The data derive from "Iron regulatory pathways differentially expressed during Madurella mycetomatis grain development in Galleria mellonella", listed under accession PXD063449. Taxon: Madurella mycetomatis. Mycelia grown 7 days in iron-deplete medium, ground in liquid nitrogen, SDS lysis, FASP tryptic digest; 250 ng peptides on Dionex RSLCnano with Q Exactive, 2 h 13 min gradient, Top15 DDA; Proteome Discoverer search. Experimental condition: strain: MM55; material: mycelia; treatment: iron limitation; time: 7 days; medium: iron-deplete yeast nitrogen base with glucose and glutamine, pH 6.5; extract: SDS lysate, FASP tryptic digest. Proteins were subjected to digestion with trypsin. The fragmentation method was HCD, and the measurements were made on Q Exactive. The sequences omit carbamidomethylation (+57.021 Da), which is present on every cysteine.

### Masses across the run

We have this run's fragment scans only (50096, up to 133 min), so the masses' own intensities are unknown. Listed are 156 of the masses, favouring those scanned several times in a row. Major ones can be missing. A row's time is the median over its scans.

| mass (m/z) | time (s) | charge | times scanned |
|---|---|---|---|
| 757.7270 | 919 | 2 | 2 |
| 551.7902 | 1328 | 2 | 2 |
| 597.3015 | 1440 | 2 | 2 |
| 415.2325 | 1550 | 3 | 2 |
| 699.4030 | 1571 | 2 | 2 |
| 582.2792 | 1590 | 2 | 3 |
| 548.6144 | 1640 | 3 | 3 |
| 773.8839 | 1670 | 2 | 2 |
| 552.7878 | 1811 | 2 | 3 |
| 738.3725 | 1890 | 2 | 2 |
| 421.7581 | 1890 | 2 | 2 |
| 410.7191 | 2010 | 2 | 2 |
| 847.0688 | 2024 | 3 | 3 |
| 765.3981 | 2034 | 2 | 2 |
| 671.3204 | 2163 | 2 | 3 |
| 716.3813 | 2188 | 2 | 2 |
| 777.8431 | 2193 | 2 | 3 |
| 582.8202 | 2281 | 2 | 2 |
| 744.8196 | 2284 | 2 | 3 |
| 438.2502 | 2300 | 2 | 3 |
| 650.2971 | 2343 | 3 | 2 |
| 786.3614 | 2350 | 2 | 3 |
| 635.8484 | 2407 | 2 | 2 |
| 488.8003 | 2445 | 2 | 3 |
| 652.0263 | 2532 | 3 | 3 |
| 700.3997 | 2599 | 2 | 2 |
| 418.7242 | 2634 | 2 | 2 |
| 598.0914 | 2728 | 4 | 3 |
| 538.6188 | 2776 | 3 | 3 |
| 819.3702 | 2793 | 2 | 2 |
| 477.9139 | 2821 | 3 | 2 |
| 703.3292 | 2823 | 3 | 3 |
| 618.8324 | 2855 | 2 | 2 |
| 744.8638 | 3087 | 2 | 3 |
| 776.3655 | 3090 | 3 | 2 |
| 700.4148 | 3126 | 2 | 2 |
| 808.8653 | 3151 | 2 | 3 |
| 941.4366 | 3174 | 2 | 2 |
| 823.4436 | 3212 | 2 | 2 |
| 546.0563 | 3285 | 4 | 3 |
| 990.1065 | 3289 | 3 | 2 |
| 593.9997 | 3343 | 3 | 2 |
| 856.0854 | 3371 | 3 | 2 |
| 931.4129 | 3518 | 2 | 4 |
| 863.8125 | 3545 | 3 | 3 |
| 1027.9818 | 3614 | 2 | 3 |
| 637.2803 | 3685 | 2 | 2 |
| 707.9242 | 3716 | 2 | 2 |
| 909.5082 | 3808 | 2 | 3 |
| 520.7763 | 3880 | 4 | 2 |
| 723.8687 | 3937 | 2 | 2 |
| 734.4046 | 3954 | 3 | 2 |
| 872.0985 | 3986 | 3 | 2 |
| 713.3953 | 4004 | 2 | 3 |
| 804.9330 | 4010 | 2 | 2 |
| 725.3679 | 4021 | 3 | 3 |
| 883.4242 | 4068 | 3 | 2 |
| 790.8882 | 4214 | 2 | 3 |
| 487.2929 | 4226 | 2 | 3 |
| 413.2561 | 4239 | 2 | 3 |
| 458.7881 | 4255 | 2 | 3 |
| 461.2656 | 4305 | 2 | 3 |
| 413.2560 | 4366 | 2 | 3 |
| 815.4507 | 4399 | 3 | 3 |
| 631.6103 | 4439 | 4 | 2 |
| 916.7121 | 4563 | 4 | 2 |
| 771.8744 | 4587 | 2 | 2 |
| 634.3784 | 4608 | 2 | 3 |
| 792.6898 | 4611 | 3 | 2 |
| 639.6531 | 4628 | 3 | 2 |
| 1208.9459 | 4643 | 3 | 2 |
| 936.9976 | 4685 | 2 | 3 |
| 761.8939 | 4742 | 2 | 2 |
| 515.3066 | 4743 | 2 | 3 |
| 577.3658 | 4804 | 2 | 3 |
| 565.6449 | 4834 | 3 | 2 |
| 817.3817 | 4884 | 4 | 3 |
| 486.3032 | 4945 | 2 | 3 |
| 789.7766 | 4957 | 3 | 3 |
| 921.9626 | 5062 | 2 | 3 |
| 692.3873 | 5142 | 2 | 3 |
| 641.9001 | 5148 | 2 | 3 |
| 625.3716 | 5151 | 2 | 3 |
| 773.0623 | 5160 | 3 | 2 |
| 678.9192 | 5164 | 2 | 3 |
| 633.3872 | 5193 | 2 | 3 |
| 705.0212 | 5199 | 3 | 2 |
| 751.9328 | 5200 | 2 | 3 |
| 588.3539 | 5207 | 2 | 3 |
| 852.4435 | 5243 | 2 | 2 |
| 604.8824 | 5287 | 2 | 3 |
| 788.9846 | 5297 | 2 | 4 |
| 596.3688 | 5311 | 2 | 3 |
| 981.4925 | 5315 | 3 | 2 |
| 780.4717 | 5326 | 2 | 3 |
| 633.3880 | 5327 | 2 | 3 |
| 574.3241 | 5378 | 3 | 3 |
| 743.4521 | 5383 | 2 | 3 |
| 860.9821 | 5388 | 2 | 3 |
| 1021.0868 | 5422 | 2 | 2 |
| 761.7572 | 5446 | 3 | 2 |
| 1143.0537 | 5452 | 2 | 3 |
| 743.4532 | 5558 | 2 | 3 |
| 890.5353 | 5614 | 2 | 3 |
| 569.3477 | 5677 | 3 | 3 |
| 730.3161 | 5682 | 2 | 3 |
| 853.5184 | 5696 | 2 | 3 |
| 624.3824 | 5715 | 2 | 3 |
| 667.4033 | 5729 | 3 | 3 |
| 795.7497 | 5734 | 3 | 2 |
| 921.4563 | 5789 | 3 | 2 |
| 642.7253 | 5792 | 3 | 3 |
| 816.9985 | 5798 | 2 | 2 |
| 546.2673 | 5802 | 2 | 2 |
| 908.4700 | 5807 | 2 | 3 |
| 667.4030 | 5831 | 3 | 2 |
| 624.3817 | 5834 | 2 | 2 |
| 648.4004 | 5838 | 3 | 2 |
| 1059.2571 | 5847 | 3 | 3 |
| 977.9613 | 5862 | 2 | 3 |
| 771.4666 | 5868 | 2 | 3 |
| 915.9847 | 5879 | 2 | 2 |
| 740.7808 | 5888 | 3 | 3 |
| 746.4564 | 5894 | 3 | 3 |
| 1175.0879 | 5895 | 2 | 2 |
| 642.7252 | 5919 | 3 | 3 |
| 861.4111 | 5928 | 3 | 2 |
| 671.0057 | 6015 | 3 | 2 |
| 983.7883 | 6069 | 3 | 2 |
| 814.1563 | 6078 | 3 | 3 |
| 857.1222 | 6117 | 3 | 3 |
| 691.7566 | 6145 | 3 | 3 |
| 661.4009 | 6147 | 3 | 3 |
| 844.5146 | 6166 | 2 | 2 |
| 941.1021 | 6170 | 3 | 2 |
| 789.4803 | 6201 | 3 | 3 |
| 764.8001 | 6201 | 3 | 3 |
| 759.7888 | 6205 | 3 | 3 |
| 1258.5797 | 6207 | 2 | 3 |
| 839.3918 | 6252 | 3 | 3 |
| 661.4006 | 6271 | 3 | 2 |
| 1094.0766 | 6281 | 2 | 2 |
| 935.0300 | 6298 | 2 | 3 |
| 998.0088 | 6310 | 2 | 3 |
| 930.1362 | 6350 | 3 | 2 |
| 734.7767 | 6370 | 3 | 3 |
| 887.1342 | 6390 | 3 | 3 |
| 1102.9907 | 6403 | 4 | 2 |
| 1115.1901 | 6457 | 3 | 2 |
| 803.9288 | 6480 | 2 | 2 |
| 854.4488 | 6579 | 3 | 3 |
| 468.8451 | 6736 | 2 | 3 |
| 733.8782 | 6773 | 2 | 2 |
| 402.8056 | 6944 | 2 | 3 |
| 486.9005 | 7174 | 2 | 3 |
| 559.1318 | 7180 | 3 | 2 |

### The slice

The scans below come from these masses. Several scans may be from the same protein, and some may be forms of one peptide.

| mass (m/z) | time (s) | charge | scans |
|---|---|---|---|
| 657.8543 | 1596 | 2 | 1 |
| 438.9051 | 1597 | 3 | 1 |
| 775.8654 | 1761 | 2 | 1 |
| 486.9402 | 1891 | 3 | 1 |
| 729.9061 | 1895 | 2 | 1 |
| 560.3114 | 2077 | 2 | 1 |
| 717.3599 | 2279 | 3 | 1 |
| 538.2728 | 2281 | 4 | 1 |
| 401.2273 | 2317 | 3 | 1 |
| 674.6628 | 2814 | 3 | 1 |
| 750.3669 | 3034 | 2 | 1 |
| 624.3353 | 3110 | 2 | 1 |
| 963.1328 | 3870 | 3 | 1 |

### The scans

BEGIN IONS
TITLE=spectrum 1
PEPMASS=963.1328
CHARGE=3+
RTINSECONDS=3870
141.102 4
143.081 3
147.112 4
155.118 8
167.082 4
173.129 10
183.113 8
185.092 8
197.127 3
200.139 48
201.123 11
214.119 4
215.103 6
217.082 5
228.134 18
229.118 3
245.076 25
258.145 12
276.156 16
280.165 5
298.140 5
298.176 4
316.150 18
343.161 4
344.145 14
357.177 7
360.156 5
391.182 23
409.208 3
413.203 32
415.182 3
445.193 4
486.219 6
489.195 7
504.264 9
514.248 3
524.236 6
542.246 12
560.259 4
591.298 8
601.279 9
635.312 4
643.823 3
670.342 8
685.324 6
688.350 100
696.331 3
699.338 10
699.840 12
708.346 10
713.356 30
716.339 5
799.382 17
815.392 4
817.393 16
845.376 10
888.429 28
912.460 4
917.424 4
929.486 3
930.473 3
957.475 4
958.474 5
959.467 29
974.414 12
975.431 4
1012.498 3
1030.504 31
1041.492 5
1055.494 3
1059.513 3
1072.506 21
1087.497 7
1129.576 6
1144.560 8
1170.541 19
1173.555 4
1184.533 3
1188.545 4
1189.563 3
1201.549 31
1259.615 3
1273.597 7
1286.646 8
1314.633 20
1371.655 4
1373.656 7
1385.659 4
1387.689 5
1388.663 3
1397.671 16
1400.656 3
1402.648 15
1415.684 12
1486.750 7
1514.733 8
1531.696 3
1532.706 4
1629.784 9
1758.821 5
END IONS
Sequences that fit:
  NIEEARPFDELTVDEVAAAEPSIDEK	99%
Protein: ATP synthase subunit d, mitochondrial (MMYC01_209026, A0A175VUU8)
Fragment annotation:
143.081,AA internal
147.112,y1+
167.082,PS-H2O internal
173.129,TV-CO internal
183.113,TV-H2O internal
185.092,PS internal
200.139,a2+
201.123,TV internal
214.119,AAA internal
215.103,VD internal
217.082,DE-CO internal
228.134,b2+
229.118,EV internal
245.076,DE internal
258.145,y2-H2O+
276.156,y2+
280.165,PSI-H2O internal
298.140,AEP internal
298.176,PSI internal
316.150,TVD internal
343.161,AAAE internal
344.145,VDE internal
357.177,b3+
360.156,PFD internal
391.182,y3+
413.203,PSID internal
415.182,DEVA internal
445.193,TVDE internal
486.219,b4+
489.195,PFDE internal
504.264,y4+
542.246,PSIDE internal
591.298,y5+
601.279,b10++
670.342,y6-H2O+
688.350,y6+
696.331,b6-NH3+
699.338,b12-H2O++
699.840,b12-H2O++ 13C
708.346,b12++
713.356,b6+
799.382,y7-H2O+
815.392,b14++
817.393,y7+
888.429,y8+
929.486,a8+
957.475,b8+
959.467,y9+
1012.498,y10-H2O+
1030.504,y10+
1072.506,b9+
1129.576,y11+
1173.555,a10+
1184.533,b10-NH3+
1201.549,b10+
1286.646,a11+
1314.633,b11+
1373.656,y13+
1387.689,a12+
1397.671,b12-H2O+
1415.684,b12+
1486.750,a13+
1514.733,b13+
1629.784,b14+
1758.821,b15+

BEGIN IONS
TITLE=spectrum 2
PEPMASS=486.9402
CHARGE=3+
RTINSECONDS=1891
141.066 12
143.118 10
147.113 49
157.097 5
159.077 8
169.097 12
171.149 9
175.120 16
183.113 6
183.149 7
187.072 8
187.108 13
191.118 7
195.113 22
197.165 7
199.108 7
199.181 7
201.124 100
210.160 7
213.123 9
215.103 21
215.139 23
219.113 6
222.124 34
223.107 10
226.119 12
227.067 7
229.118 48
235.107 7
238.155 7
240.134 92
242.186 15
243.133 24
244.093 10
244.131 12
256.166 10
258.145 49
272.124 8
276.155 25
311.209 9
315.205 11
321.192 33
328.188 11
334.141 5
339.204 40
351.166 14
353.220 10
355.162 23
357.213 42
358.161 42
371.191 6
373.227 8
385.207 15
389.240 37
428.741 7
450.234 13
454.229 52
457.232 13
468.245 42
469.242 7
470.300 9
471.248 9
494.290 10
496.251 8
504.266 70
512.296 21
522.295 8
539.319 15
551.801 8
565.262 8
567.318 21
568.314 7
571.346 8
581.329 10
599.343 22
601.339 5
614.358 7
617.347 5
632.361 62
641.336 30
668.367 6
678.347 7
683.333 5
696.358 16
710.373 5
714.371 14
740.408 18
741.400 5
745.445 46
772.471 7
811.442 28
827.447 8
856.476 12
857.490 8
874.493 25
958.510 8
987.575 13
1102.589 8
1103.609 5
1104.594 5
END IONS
Sequences that fit:
  EKVDLELKDLEK	99%
Protein: ATP synthase subunit d, mitochondrial (MMYC01_209026, A0A175VUU8)
Fragment annotation:
147.113,y1+
187.108,VD-CO internal
201.124,DL-CO internal
215.103,VD internal
215.139,LE-CO internal
229.118,DL internal
240.134,b2-H2O+
242.186,LK internal
243.133,LE internal
244.131,KD internal
258.145,b2+
276.155,y2+
328.188,VDL internal
339.204,b3-H2O+
357.213,b3+
358.161,DLE internal
373.227,y6++
389.240,y3+
428.741,y7-H2O++
454.229,b4-H2O+
457.232,VDLE internal
470.300,LKDL internal
471.248,DLEL internal
494.290,y8++
504.266,y4+
551.801,y9++
567.318,b5-H2O+
601.339,y10++
632.361,y5+
696.358,b6-H2O+
714.371,b6+
745.445,y6+
827.447,b7+
856.476,y7-H2O+
874.493,y7+
987.575,y8+
1102.589,y9+

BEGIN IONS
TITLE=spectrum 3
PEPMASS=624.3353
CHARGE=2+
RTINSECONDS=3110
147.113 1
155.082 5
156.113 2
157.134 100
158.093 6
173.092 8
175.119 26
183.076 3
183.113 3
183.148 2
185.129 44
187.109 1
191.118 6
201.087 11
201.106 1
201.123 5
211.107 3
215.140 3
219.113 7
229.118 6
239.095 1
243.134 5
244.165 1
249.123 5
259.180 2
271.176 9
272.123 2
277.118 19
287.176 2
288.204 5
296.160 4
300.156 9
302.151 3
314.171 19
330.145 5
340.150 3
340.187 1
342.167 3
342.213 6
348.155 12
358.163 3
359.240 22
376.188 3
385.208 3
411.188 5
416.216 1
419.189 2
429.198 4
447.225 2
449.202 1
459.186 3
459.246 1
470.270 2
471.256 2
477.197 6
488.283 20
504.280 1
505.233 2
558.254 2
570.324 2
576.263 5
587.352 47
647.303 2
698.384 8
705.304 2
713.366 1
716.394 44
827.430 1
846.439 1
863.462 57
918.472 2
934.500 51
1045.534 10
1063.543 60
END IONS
Sequences that fit:
  AIEAFEVEAIR	99%
Protein: ATP synthase subunit d, mitochondrial (MMYC01_209026, A0A175VUU8)
Fragment annotation:
157.134,a2+
158.093,y1-NH3+
173.092,EA-CO internal
175.119,y1+
183.076,EA-H2O internal
185.129,b2+
191.118,AF-CO internal
201.087,EA internal
201.123,EV-CO internal
211.107,EV-H2O internal
215.140,IE-CO internal
219.113,AF internal
229.118,EV internal
243.134,IE internal
249.123,FE-CO internal
271.176,y2-NH3+
277.118,FE internal
288.204,y2+
296.160,b3-H2O+
300.156,VEA internal
314.171,b3+
330.145,EAF-H2O internal
340.150,EVE-H2O internal
342.213,y3-NH3+
348.155,EAF internal
358.163,EVE internal
359.240,y3+
376.188,FEV internal
385.208,b4+
429.198,EVEA internal
447.225,AFEV internal
470.270,y4-H2O+
471.256,y4-NH3+
477.197,EAFE internal
488.283,y4+
505.233,FEVE internal
570.324,y5-NH3+
587.352,y5+
698.384,y6-H2O+
716.394,y6+
846.439,y7-NH3+
863.462,y7+
934.500,y8+
1045.534,y9-H2O+
1063.543,y9+

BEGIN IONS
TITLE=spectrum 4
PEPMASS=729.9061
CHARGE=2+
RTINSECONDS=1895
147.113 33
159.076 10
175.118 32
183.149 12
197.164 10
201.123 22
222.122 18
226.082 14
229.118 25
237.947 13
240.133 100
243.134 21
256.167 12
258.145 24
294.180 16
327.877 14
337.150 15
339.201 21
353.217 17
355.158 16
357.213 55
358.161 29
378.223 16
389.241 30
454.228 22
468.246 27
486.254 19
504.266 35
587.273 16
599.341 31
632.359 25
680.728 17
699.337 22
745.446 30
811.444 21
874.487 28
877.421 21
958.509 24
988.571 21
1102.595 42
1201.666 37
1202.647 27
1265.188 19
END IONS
The same neutral mass as scan 2, at another charge and at about the same time. The peaks in common include that scan's b3+, y1+, y3+, y4+, y5+, y6+, y7+ and y9+.
Sequences that fit:
  EKVDLELKDLEK	99%
Protein: ATP synthase subunit d, mitochondrial (MMYC01_209026, A0A175VUU8)
Fragment annotation:
147.113,y1+
201.123,DL-CO internal
229.118,DL internal
240.133,b2-H2O+
243.134,LE internal
258.145,b2+
339.201,b3-H2O+
357.213,b3+
358.161,DLE internal
389.241,y3+
454.228,b4-H2O+
486.254,y4-H2O+
504.266,y4+
632.359,y5+
745.446,y6+
874.487,y7+
1102.595,y9+
1201.666,y10+

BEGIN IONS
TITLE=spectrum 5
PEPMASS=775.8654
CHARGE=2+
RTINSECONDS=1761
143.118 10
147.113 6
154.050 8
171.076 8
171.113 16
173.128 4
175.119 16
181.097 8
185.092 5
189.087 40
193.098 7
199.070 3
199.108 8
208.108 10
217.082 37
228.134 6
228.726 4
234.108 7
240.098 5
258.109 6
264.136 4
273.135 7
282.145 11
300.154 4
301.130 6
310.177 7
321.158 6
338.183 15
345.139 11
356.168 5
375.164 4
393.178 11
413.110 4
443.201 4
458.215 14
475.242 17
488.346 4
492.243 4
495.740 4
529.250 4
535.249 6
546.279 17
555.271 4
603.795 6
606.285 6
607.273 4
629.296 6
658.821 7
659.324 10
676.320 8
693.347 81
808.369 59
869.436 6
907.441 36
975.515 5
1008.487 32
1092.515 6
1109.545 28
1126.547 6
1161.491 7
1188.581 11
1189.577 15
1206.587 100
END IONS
Sequences that fit:
  SEQPTTVDFAHYR	99%
Protein: ATP synthase subunit d, mitochondrial (MMYC01_209026, A0A175VUU8)
Fragment annotation:
171.113,PT-CO internal
175.119,y1+
181.097,PT-H2O internal
189.087,a2+
199.070,b2-H2O+
199.108,PT internal
217.082,b2+
240.098,EQ-H2O internal
258.109,EQ internal
273.135,HY-CO internal
282.145,PTT-H2O internal
300.154,PTT internal
301.130,HY internal
321.158,y2-NH3+
338.183,y2+
345.139,b3+
458.215,y3-NH3+
475.242,y3+
495.740,y8-H2O++
529.250,y4-NH3+
546.279,y4+
555.271,y9++
603.795,y10++
607.273,b11++
658.821,y11-H2O++
659.324,y11-NH3++
676.320,y5-NH3+
693.347,y5+
808.369,y6+
907.441,y7+
1008.487,y8+
1092.515,y9-NH3+
1109.545,y9+
1188.581,y10-H2O+
1189.577,y10-NH3+
1206.587,y10+

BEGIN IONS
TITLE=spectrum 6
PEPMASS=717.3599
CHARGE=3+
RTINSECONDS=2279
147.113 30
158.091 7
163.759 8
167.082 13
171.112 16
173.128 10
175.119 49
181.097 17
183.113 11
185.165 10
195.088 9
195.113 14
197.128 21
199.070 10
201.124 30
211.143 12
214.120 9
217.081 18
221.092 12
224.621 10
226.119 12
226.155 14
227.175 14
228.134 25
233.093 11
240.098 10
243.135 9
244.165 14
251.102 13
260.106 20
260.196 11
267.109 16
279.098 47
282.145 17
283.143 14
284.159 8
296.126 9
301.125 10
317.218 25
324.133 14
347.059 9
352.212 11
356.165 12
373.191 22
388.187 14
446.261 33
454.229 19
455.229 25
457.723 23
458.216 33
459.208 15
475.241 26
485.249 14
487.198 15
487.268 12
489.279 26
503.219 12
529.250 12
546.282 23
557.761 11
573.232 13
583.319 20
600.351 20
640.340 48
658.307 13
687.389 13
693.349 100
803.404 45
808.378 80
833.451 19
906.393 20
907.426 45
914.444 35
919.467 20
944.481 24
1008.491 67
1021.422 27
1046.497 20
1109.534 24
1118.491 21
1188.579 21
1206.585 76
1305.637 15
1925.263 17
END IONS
Compared with scan 5, the neutral mass is about 599.34 Da heavier. Recurring here: scan 5's y3+, y4+, y5+, y6+, y7+, y8+, y9+ and y10+. Moved by the same mass: scan 5's b3+ to 944.481 (b8+ here).
Sequences that fit:
  KVQMLSEQPTTVDFAHYR	99%
Protein: ATP synthase subunit d, mitochondrial (MMYC01_209026, A0A175VUU8)
Fragment annotation:
158.091,y1-NH3+
175.119,y1+
211.143,b2-NH3+
373.191,QML internal
454.229,y7++
458.216,y3-NH3+
475.241,y3+
487.268,b4+
529.250,y4-NH3+
546.282,y4+
583.319,b5-NH3+
600.351,b5+
687.389,b6+
693.349,y5+
808.378,y6+
907.426,y7+
944.481,b8+
1008.491,y8+
1109.534,y9+
1188.579,y10-H2O+
1206.585,y10+

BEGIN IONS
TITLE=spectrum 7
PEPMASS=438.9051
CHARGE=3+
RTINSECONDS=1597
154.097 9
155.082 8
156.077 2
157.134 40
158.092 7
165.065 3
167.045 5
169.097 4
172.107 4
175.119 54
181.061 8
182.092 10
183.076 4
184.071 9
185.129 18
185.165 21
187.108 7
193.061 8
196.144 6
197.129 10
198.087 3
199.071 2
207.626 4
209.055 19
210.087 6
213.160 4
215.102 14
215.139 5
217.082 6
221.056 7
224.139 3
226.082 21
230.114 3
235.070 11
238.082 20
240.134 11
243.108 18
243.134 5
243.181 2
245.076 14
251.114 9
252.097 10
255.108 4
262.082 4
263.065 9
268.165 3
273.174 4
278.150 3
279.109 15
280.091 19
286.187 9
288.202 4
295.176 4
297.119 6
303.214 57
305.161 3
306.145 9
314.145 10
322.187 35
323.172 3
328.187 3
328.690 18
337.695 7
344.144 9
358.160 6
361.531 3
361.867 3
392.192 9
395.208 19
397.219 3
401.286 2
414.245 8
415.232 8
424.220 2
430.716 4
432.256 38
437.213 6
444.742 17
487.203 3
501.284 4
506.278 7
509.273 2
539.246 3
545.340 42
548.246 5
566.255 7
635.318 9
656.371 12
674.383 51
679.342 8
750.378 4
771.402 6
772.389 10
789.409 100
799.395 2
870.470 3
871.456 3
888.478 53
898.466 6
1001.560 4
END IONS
Sequences that fit:
  NQAIVDEIEKR	99%
Protein: ATP synthase subunit d, mitochondrial (MMYC01_209026, A0A175VUU8)
Fragment annotation:
157.134,AI-CO internal
158.092,y1-NH3+
175.119,y1+
185.129,AI internal
185.165,IV-CO internal
187.108,VD-CO internal
207.626,y3-H2O++
213.160,IV internal
215.102,VD internal
215.139,EI-CO internal
217.082,DE-CO internal
226.082,b2-NH3+
243.108,b2+
243.134,EI internal
245.076,DE internal
273.174,y4++
286.187,y2-NH3+
297.119,b3-NH3+
303.214,y2+
314.145,b3+
328.187,IVD internal
328.690,y5-H2O++
337.695,y5++
344.144,VDE internal
358.160,DEI internal
395.208,y6++
414.245,y3-H2O+
415.232,y3-NH3+
432.256,y3+
444.742,y7++
487.203,DEIE internal
501.284,y8++
509.273,b5-NH3+
545.340,y4+
656.371,y5-H2O+
674.383,y5+
771.402,y6-H2O+
772.389,y6-NH3+
789.409,y6+
870.470,y7-H2O+
871.456,y7-NH3+
888.478,y7+
1001.560,y8+

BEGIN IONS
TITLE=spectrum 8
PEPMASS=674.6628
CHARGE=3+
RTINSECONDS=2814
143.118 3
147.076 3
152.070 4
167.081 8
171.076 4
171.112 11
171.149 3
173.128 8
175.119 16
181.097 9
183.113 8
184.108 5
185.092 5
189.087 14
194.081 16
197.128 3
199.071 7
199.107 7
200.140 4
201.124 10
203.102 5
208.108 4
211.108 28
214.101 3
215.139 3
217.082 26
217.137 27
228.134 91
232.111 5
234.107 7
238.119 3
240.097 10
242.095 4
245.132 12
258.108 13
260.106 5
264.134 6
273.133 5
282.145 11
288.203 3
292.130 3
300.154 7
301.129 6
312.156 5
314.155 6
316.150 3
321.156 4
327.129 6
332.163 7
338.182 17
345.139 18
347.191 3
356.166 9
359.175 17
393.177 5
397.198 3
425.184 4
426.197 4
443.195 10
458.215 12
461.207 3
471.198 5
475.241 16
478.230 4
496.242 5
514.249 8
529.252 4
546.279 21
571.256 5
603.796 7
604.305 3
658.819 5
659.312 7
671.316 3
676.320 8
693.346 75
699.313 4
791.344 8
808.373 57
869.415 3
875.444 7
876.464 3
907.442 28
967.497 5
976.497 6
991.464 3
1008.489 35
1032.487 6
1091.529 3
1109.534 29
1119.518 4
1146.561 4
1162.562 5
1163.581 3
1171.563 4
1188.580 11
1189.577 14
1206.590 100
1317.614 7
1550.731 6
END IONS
Against scan 6, this peptide measures about 128.09 Da lighter. The peaks in common include that scan's y3+, y4+, y5+, y6+, y7+, y8+, y9+ and y10+. Shifted by that mass: scan 6's b4+ to 359.175 (b3+ here).
Sequences that fit:
  VQMLSEQPTTVDFAHYR	99%
Protein: ATP synthase subunit d, mitochondrial (MMYC01_209026, A0A175VUU8)
Fragment annotation:
171.112,PT-CO internal
173.128,LS-CO internal
175.119,y1+
181.097,PT-H2O internal
183.113,LS-H2O internal
185.092,TT-H2O internal
189.087,SE-CO internal
199.071,SE-H2O internal
199.107,PT internal
200.140,a2+
201.124,LS internal
203.102,TT internal
211.108,b2-NH3+
217.082,SE internal
217.137,ML-CO internal
228.134,b2+
232.111,QM-CO internal
240.097,EQ-H2O internal
245.132,ML internal
258.108,EQ internal
260.106,QM internal
273.133,HY-CO internal
282.145,PTT-H2O internal
300.154,PTT internal
301.129,HY internal
314.155,MLS-H2O internal
316.150,TVD internal
321.156,y2-NH3+
327.129,SEQ-H2O internal
332.163,MLS internal
338.182,y2+
345.139,SEQ internal
359.175,b3+
458.215,y3-NH3+
461.207,MLSE internal
471.198,DFAH internal
475.241,y3+
514.249,PTTVD internal
529.252,y4-NH3+
546.279,y4+
603.796,y10++
658.819,y11-H2O++
659.312,y11-NH3++
676.320,y5-NH3+
693.346,y5+
791.344,y6-NH3+
808.373,y6+
907.442,y7+
991.464,y8-NH3+
1008.489,y8+
1091.529,y9-H2O+
1109.534,y9+
1188.580,y10-H2O+
1189.577,y10-H2O+ 13C
1206.590,y10+
1317.614,y11-NH3+
1550.731,y13+

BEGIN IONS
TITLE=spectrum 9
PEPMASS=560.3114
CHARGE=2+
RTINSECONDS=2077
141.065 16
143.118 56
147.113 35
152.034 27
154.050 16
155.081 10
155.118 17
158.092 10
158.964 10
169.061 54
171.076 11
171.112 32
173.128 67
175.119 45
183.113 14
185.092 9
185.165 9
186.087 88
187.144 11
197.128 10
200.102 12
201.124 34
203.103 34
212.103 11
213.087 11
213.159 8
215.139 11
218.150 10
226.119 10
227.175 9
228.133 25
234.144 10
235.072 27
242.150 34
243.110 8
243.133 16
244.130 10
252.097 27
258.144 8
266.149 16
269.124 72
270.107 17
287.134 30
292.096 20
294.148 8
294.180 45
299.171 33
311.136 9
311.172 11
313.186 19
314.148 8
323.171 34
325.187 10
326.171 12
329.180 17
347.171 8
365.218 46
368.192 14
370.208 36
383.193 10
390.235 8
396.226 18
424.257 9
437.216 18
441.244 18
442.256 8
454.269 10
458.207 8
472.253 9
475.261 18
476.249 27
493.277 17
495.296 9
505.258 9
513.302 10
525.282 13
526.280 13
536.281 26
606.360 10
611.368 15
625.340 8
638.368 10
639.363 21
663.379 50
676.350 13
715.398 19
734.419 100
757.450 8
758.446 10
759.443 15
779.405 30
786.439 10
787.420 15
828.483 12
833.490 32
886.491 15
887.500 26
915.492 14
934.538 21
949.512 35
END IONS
Sequences that fit:
  GQTVAGLQAFK	99%
Protein: ATP synthase subunit d, mitochondrial (MMYC01_209026, A0A175VUU8)
Fragment annotation:
147.113,y1+
158.092,a2+
169.061,b2-NH3+
186.087,b2+
228.133,VAG internal
242.150,AGL internal
269.124,b3-H2O+
270.107,b3-NH3+
287.134,b3+
294.180,y2+
299.171,GLQ internal
311.172,QTV-H2O internal
313.186,LQA internal
329.180,QTV internal
347.171,QAF internal
365.218,y3+
368.192,b4-H2O+
370.208,AGLQ internal
476.249,y4-NH3+
493.277,y4+
606.360,y5+
663.379,y6+
734.419,y7+
833.490,y8+
934.538,y9+

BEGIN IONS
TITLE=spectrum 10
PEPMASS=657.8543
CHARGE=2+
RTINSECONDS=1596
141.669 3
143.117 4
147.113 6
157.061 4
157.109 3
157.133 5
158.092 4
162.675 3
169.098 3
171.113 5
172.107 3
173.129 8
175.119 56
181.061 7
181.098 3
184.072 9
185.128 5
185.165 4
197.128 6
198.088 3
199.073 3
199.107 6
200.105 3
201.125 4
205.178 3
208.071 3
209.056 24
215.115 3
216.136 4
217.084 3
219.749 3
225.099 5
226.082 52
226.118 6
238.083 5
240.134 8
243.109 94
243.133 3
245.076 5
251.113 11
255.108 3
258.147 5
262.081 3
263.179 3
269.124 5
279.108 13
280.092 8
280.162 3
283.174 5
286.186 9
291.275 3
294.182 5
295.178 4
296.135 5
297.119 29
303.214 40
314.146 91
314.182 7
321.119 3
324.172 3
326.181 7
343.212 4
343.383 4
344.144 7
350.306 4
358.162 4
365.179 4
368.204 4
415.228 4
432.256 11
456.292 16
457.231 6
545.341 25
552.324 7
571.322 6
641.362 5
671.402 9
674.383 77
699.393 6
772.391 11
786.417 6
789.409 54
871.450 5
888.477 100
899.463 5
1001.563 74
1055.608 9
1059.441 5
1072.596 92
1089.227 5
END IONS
The same neutral mass as scan 7, at another charge and at about the same time. The peaks in common include scan 7's y1+, y2+, y3+, y4+, y5+, y6+, y7+ and y8+.
Sequences that fit:
  NQAIVDEIEKR	99%
Protein: ATP synthase subunit d, mitochondrial (MMYC01_209026, A0A175VUU8)
Fragment annotation:
157.109,y1-H2O+
157.133,AI-CO internal
158.092,y1-NH3+
172.107,QA-CO internal
175.119,y1+
185.128,AI internal
200.105,QA internal
215.115,a2+
217.084,DE-CO internal
225.099,b2-H2O+
226.082,b2-NH3+
240.134,EK-H2O internal
243.109,b2+
243.133,EI internal
245.076,DE internal
258.147,EK internal
286.186,y2-NH3+
296.135,b3-H2O+
297.119,b3-NH3+
303.214,y2+
314.146,b3+
344.144,VDE internal
358.162,DEI internal
415.228,y3-NH3+
432.256,y3+
457.231,IVDE internal
545.341,y4+
674.383,y5+
789.409,y6+
871.450,y7-NH3+
888.477,y7+
1001.563,y8+
1072.596,y9+

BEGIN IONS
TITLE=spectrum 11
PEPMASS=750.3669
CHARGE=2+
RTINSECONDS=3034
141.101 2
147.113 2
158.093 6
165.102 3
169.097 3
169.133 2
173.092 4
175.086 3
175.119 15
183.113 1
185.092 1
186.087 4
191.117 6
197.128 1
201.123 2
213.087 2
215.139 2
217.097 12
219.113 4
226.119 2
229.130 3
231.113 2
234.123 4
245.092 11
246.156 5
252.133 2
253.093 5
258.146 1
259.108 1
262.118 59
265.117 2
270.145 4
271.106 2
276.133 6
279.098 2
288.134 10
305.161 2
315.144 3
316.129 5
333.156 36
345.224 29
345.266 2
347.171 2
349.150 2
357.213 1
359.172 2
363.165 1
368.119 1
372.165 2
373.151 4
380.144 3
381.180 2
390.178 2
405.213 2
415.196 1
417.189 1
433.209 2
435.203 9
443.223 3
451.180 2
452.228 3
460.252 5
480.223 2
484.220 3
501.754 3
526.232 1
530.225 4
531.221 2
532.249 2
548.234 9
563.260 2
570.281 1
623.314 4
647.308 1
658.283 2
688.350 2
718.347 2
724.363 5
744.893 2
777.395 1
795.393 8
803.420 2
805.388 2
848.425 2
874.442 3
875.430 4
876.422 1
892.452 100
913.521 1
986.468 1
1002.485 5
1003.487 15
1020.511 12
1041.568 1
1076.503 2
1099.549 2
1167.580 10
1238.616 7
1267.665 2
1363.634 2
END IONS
Sequences that fit:
  FNAFQPATYDVAR	99%
Protein: ATP synthase subunit d, mitochondrial (MMYC01_209026, A0A175VUU8)
Fragment annotation:
141.101,PA-CO internal
158.093,y1-NH3+
169.097,PA internal
173.092,AT internal
175.119,y1+
186.087,NA internal
191.117,AF-CO internal
219.113,AF internal
226.119,QP internal
229.130,y2-NH3+
234.123,a2+
245.092,b2-NH3+
246.156,y2+
252.133,PAT-H2O internal
262.118,b2+
265.117,TY internal
270.145,PAT internal
276.133,FQ internal
279.098,YD internal
305.161,a3+
315.144,b3-H2O+
316.129,b3-NH3+
333.156,b3+
345.224,y3+
347.171,AFQ internal
380.144,TYD internal
433.209,PATY internal
443.223,y4-NH3+
451.180,ATYD internal
452.228,a4+
460.252,y4+
480.223,b4+
501.754,y9-H2O++
548.234,PATYD internal
623.314,y5+
724.363,y6+
777.395,y7-H2O+
795.393,y7+
874.442,y8-H2O+
875.430,y8-NH3+
892.452,y8+
1003.487,y9-NH3+
1020.511,y9+
1167.580,y10+
1238.616,y11+

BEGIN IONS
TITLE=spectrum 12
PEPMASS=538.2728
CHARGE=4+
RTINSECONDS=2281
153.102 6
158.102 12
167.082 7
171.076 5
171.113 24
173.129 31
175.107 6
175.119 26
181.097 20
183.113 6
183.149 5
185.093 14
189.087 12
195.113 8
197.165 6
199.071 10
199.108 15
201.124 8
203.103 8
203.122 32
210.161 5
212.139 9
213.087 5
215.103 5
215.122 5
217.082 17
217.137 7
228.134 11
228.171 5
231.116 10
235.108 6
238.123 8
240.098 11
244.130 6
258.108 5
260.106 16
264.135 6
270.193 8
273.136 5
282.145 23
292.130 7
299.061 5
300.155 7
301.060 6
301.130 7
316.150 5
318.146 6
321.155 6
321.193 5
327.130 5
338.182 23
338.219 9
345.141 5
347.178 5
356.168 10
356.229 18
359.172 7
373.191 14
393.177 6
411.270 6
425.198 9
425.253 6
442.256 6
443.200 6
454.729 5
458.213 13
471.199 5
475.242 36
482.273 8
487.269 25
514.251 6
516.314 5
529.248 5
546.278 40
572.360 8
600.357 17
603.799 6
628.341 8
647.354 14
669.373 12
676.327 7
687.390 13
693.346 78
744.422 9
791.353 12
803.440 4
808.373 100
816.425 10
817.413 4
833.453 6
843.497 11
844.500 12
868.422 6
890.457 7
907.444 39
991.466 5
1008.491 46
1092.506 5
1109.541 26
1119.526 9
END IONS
The same neutral mass as scan 6, in a different charge state and at about the same time. Shared peaks include that scan's y1+, y3+, y4+, y5+, y6+, y7+, y8+ and y9+.
Sequences that fit:
  KVQMLSEQPTTVDFAHYR	99%
Protein: ATP synthase subunit d, mitochondrial (MMYC01_209026, A0A175VUU8)
Fragment annotation:
171.113,PT-CO internal
173.129,LS-CO internal
175.107,TT-CO internal
175.119,y1+
181.097,PT-H2O internal
183.113,LS-H2O internal
185.093,TT-H2O internal
189.087,SE-CO internal
199.071,SE-H2O internal
199.108,PT internal
201.124,LS internal
203.103,TT internal
210.161,b2-H2O+
215.103,VD internal
217.082,SE internal
228.134,VQ internal
228.171,b2+
238.123,y3++
240.098,EQ-H2O internal
258.108,EQ internal
260.106,QM internal
273.136,HY-CO internal
282.145,PTT-H2O internal
300.155,PTT internal
301.130,HY internal
316.150,TVD internal
321.155,y2-NH3+
327.130,SEQ-H2O internal
338.182,y2+
338.219,b3-H2O+
345.141,SEQ internal
347.178,y5++
356.229,b3+
359.172,VQM internal
373.191,QML internal
458.213,y3-NH3+
471.199,DFAH internal
475.242,y3+
487.269,b4+
514.251,PTTVD internal
529.248,y4-NH3+
546.278,y4+
572.360,a5+
600.357,b5+
603.799,y10++
669.373,b6-H2O+
676.327,y5-NH3+
687.390,b6+
693.346,y5+
791.353,y6-NH3+
808.373,y6+
816.425,b7+
907.444,y7+
991.466,y8-NH3+
1008.491,y8+
1092.506,y9-NH3+
1109.541,y9+

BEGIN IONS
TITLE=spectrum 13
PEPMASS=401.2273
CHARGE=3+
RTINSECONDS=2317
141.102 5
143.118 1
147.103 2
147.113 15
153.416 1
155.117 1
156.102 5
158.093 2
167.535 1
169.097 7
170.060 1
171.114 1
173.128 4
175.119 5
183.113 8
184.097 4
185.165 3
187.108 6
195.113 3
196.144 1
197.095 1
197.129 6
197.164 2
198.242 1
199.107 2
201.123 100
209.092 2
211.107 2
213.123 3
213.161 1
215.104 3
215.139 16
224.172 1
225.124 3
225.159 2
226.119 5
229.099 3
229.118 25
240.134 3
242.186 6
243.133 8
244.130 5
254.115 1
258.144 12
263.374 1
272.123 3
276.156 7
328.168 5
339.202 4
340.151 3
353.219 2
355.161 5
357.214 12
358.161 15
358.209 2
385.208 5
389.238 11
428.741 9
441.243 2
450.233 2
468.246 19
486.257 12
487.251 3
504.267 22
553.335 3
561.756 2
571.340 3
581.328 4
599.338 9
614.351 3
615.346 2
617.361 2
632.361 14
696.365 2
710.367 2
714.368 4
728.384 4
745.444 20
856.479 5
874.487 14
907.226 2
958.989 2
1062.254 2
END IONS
Against scan 4, this peptide measures about 257.14 Da lighter. The peaks in common include scan 4's y1+, y3+, y4+, y5+, y6+ and y7+.
Sequences that fit:
  VDLELKDLEK	99%
Protein: ATP synthase subunit d, mitochondrial (MMYC01_209026, A0A175VUU8)
Fragment annotation:
147.113,y1+
187.108,a2+
215.104,b2+
258.144,y2-H2O+
276.156,y2+
340.151,DLE-H2O internal
357.214,LKD internal
358.161,DLE internal
389.238,y3+
428.741,y7-H2O++
486.257,y4-H2O+
504.267,y4+
614.351,y5-H2O+
632.361,y5+
745.444,y6+
856.479,y7-H2O+
874.487,y7+

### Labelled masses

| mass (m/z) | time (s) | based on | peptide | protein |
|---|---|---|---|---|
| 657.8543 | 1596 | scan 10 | NQAIVDEIEKR | ATP synthase subunit d, mitochondrial (A0A175VUU8) |
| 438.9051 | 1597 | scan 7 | NQAIVDEIEKR | ATP synthase subunit d, mitochondrial (A0A175VUU8) |
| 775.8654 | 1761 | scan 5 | SEQPTTVDFAHYR | ATP synthase subunit d, mitochondrial (A0A175VUU8) |
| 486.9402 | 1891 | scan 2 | EKVDLELKDLEK | ATP synthase subunit d, mitochondrial (A0A175VUU8) |
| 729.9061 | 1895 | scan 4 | EKVDLELKDLEK | ATP synthase subunit d, mitochondrial (A0A175VUU8) |
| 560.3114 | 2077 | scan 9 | GQTVAGLQAFK | ATP synthase subunit d, mitochondrial (A0A175VUU8) |
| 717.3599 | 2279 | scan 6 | KVQMLSEQPTTVDFAHYR | ATP synthase subunit d, mitochondrial (A0A175VUU8) |
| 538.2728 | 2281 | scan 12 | KVQMLSEQPTTVDFAHYR | ATP synthase subunit d, mitochondrial (A0A175VUU8) |
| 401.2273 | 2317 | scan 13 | VDLELKDLEK | ATP synthase subunit d, mitochondrial (A0A175VUU8) |
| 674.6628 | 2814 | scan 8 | VQMLSEQPTTVDFAHYR | ATP synthase subunit d, mitochondrial (A0A175VUU8) |
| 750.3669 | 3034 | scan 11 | FNAFQPATYDVAR | ATP synthase subunit d, mitochondrial (A0A175VUU8) |
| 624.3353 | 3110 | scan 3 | AIEAFEVEAIR | ATP synthase subunit d, mitochondrial (A0A175VUU8) |
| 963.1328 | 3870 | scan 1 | NIEEARPFDELTVDEVAAAEPSIDEK | ATP synthase subunit d, mitochondrial (A0A175VUU8) |

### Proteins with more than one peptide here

- Scans 1, 2, 3, 4, 5, 6, 7, 8, 9, 10, 11, 12 and 13: 10 peptides of ATP synthase subunit d, mitochondrial (MMYC01_209026, A0A175VUU8). These scans cover residues 23-33, 42-59, 64-87, 91-101, 108-119 and 123-148 of its 173 residues.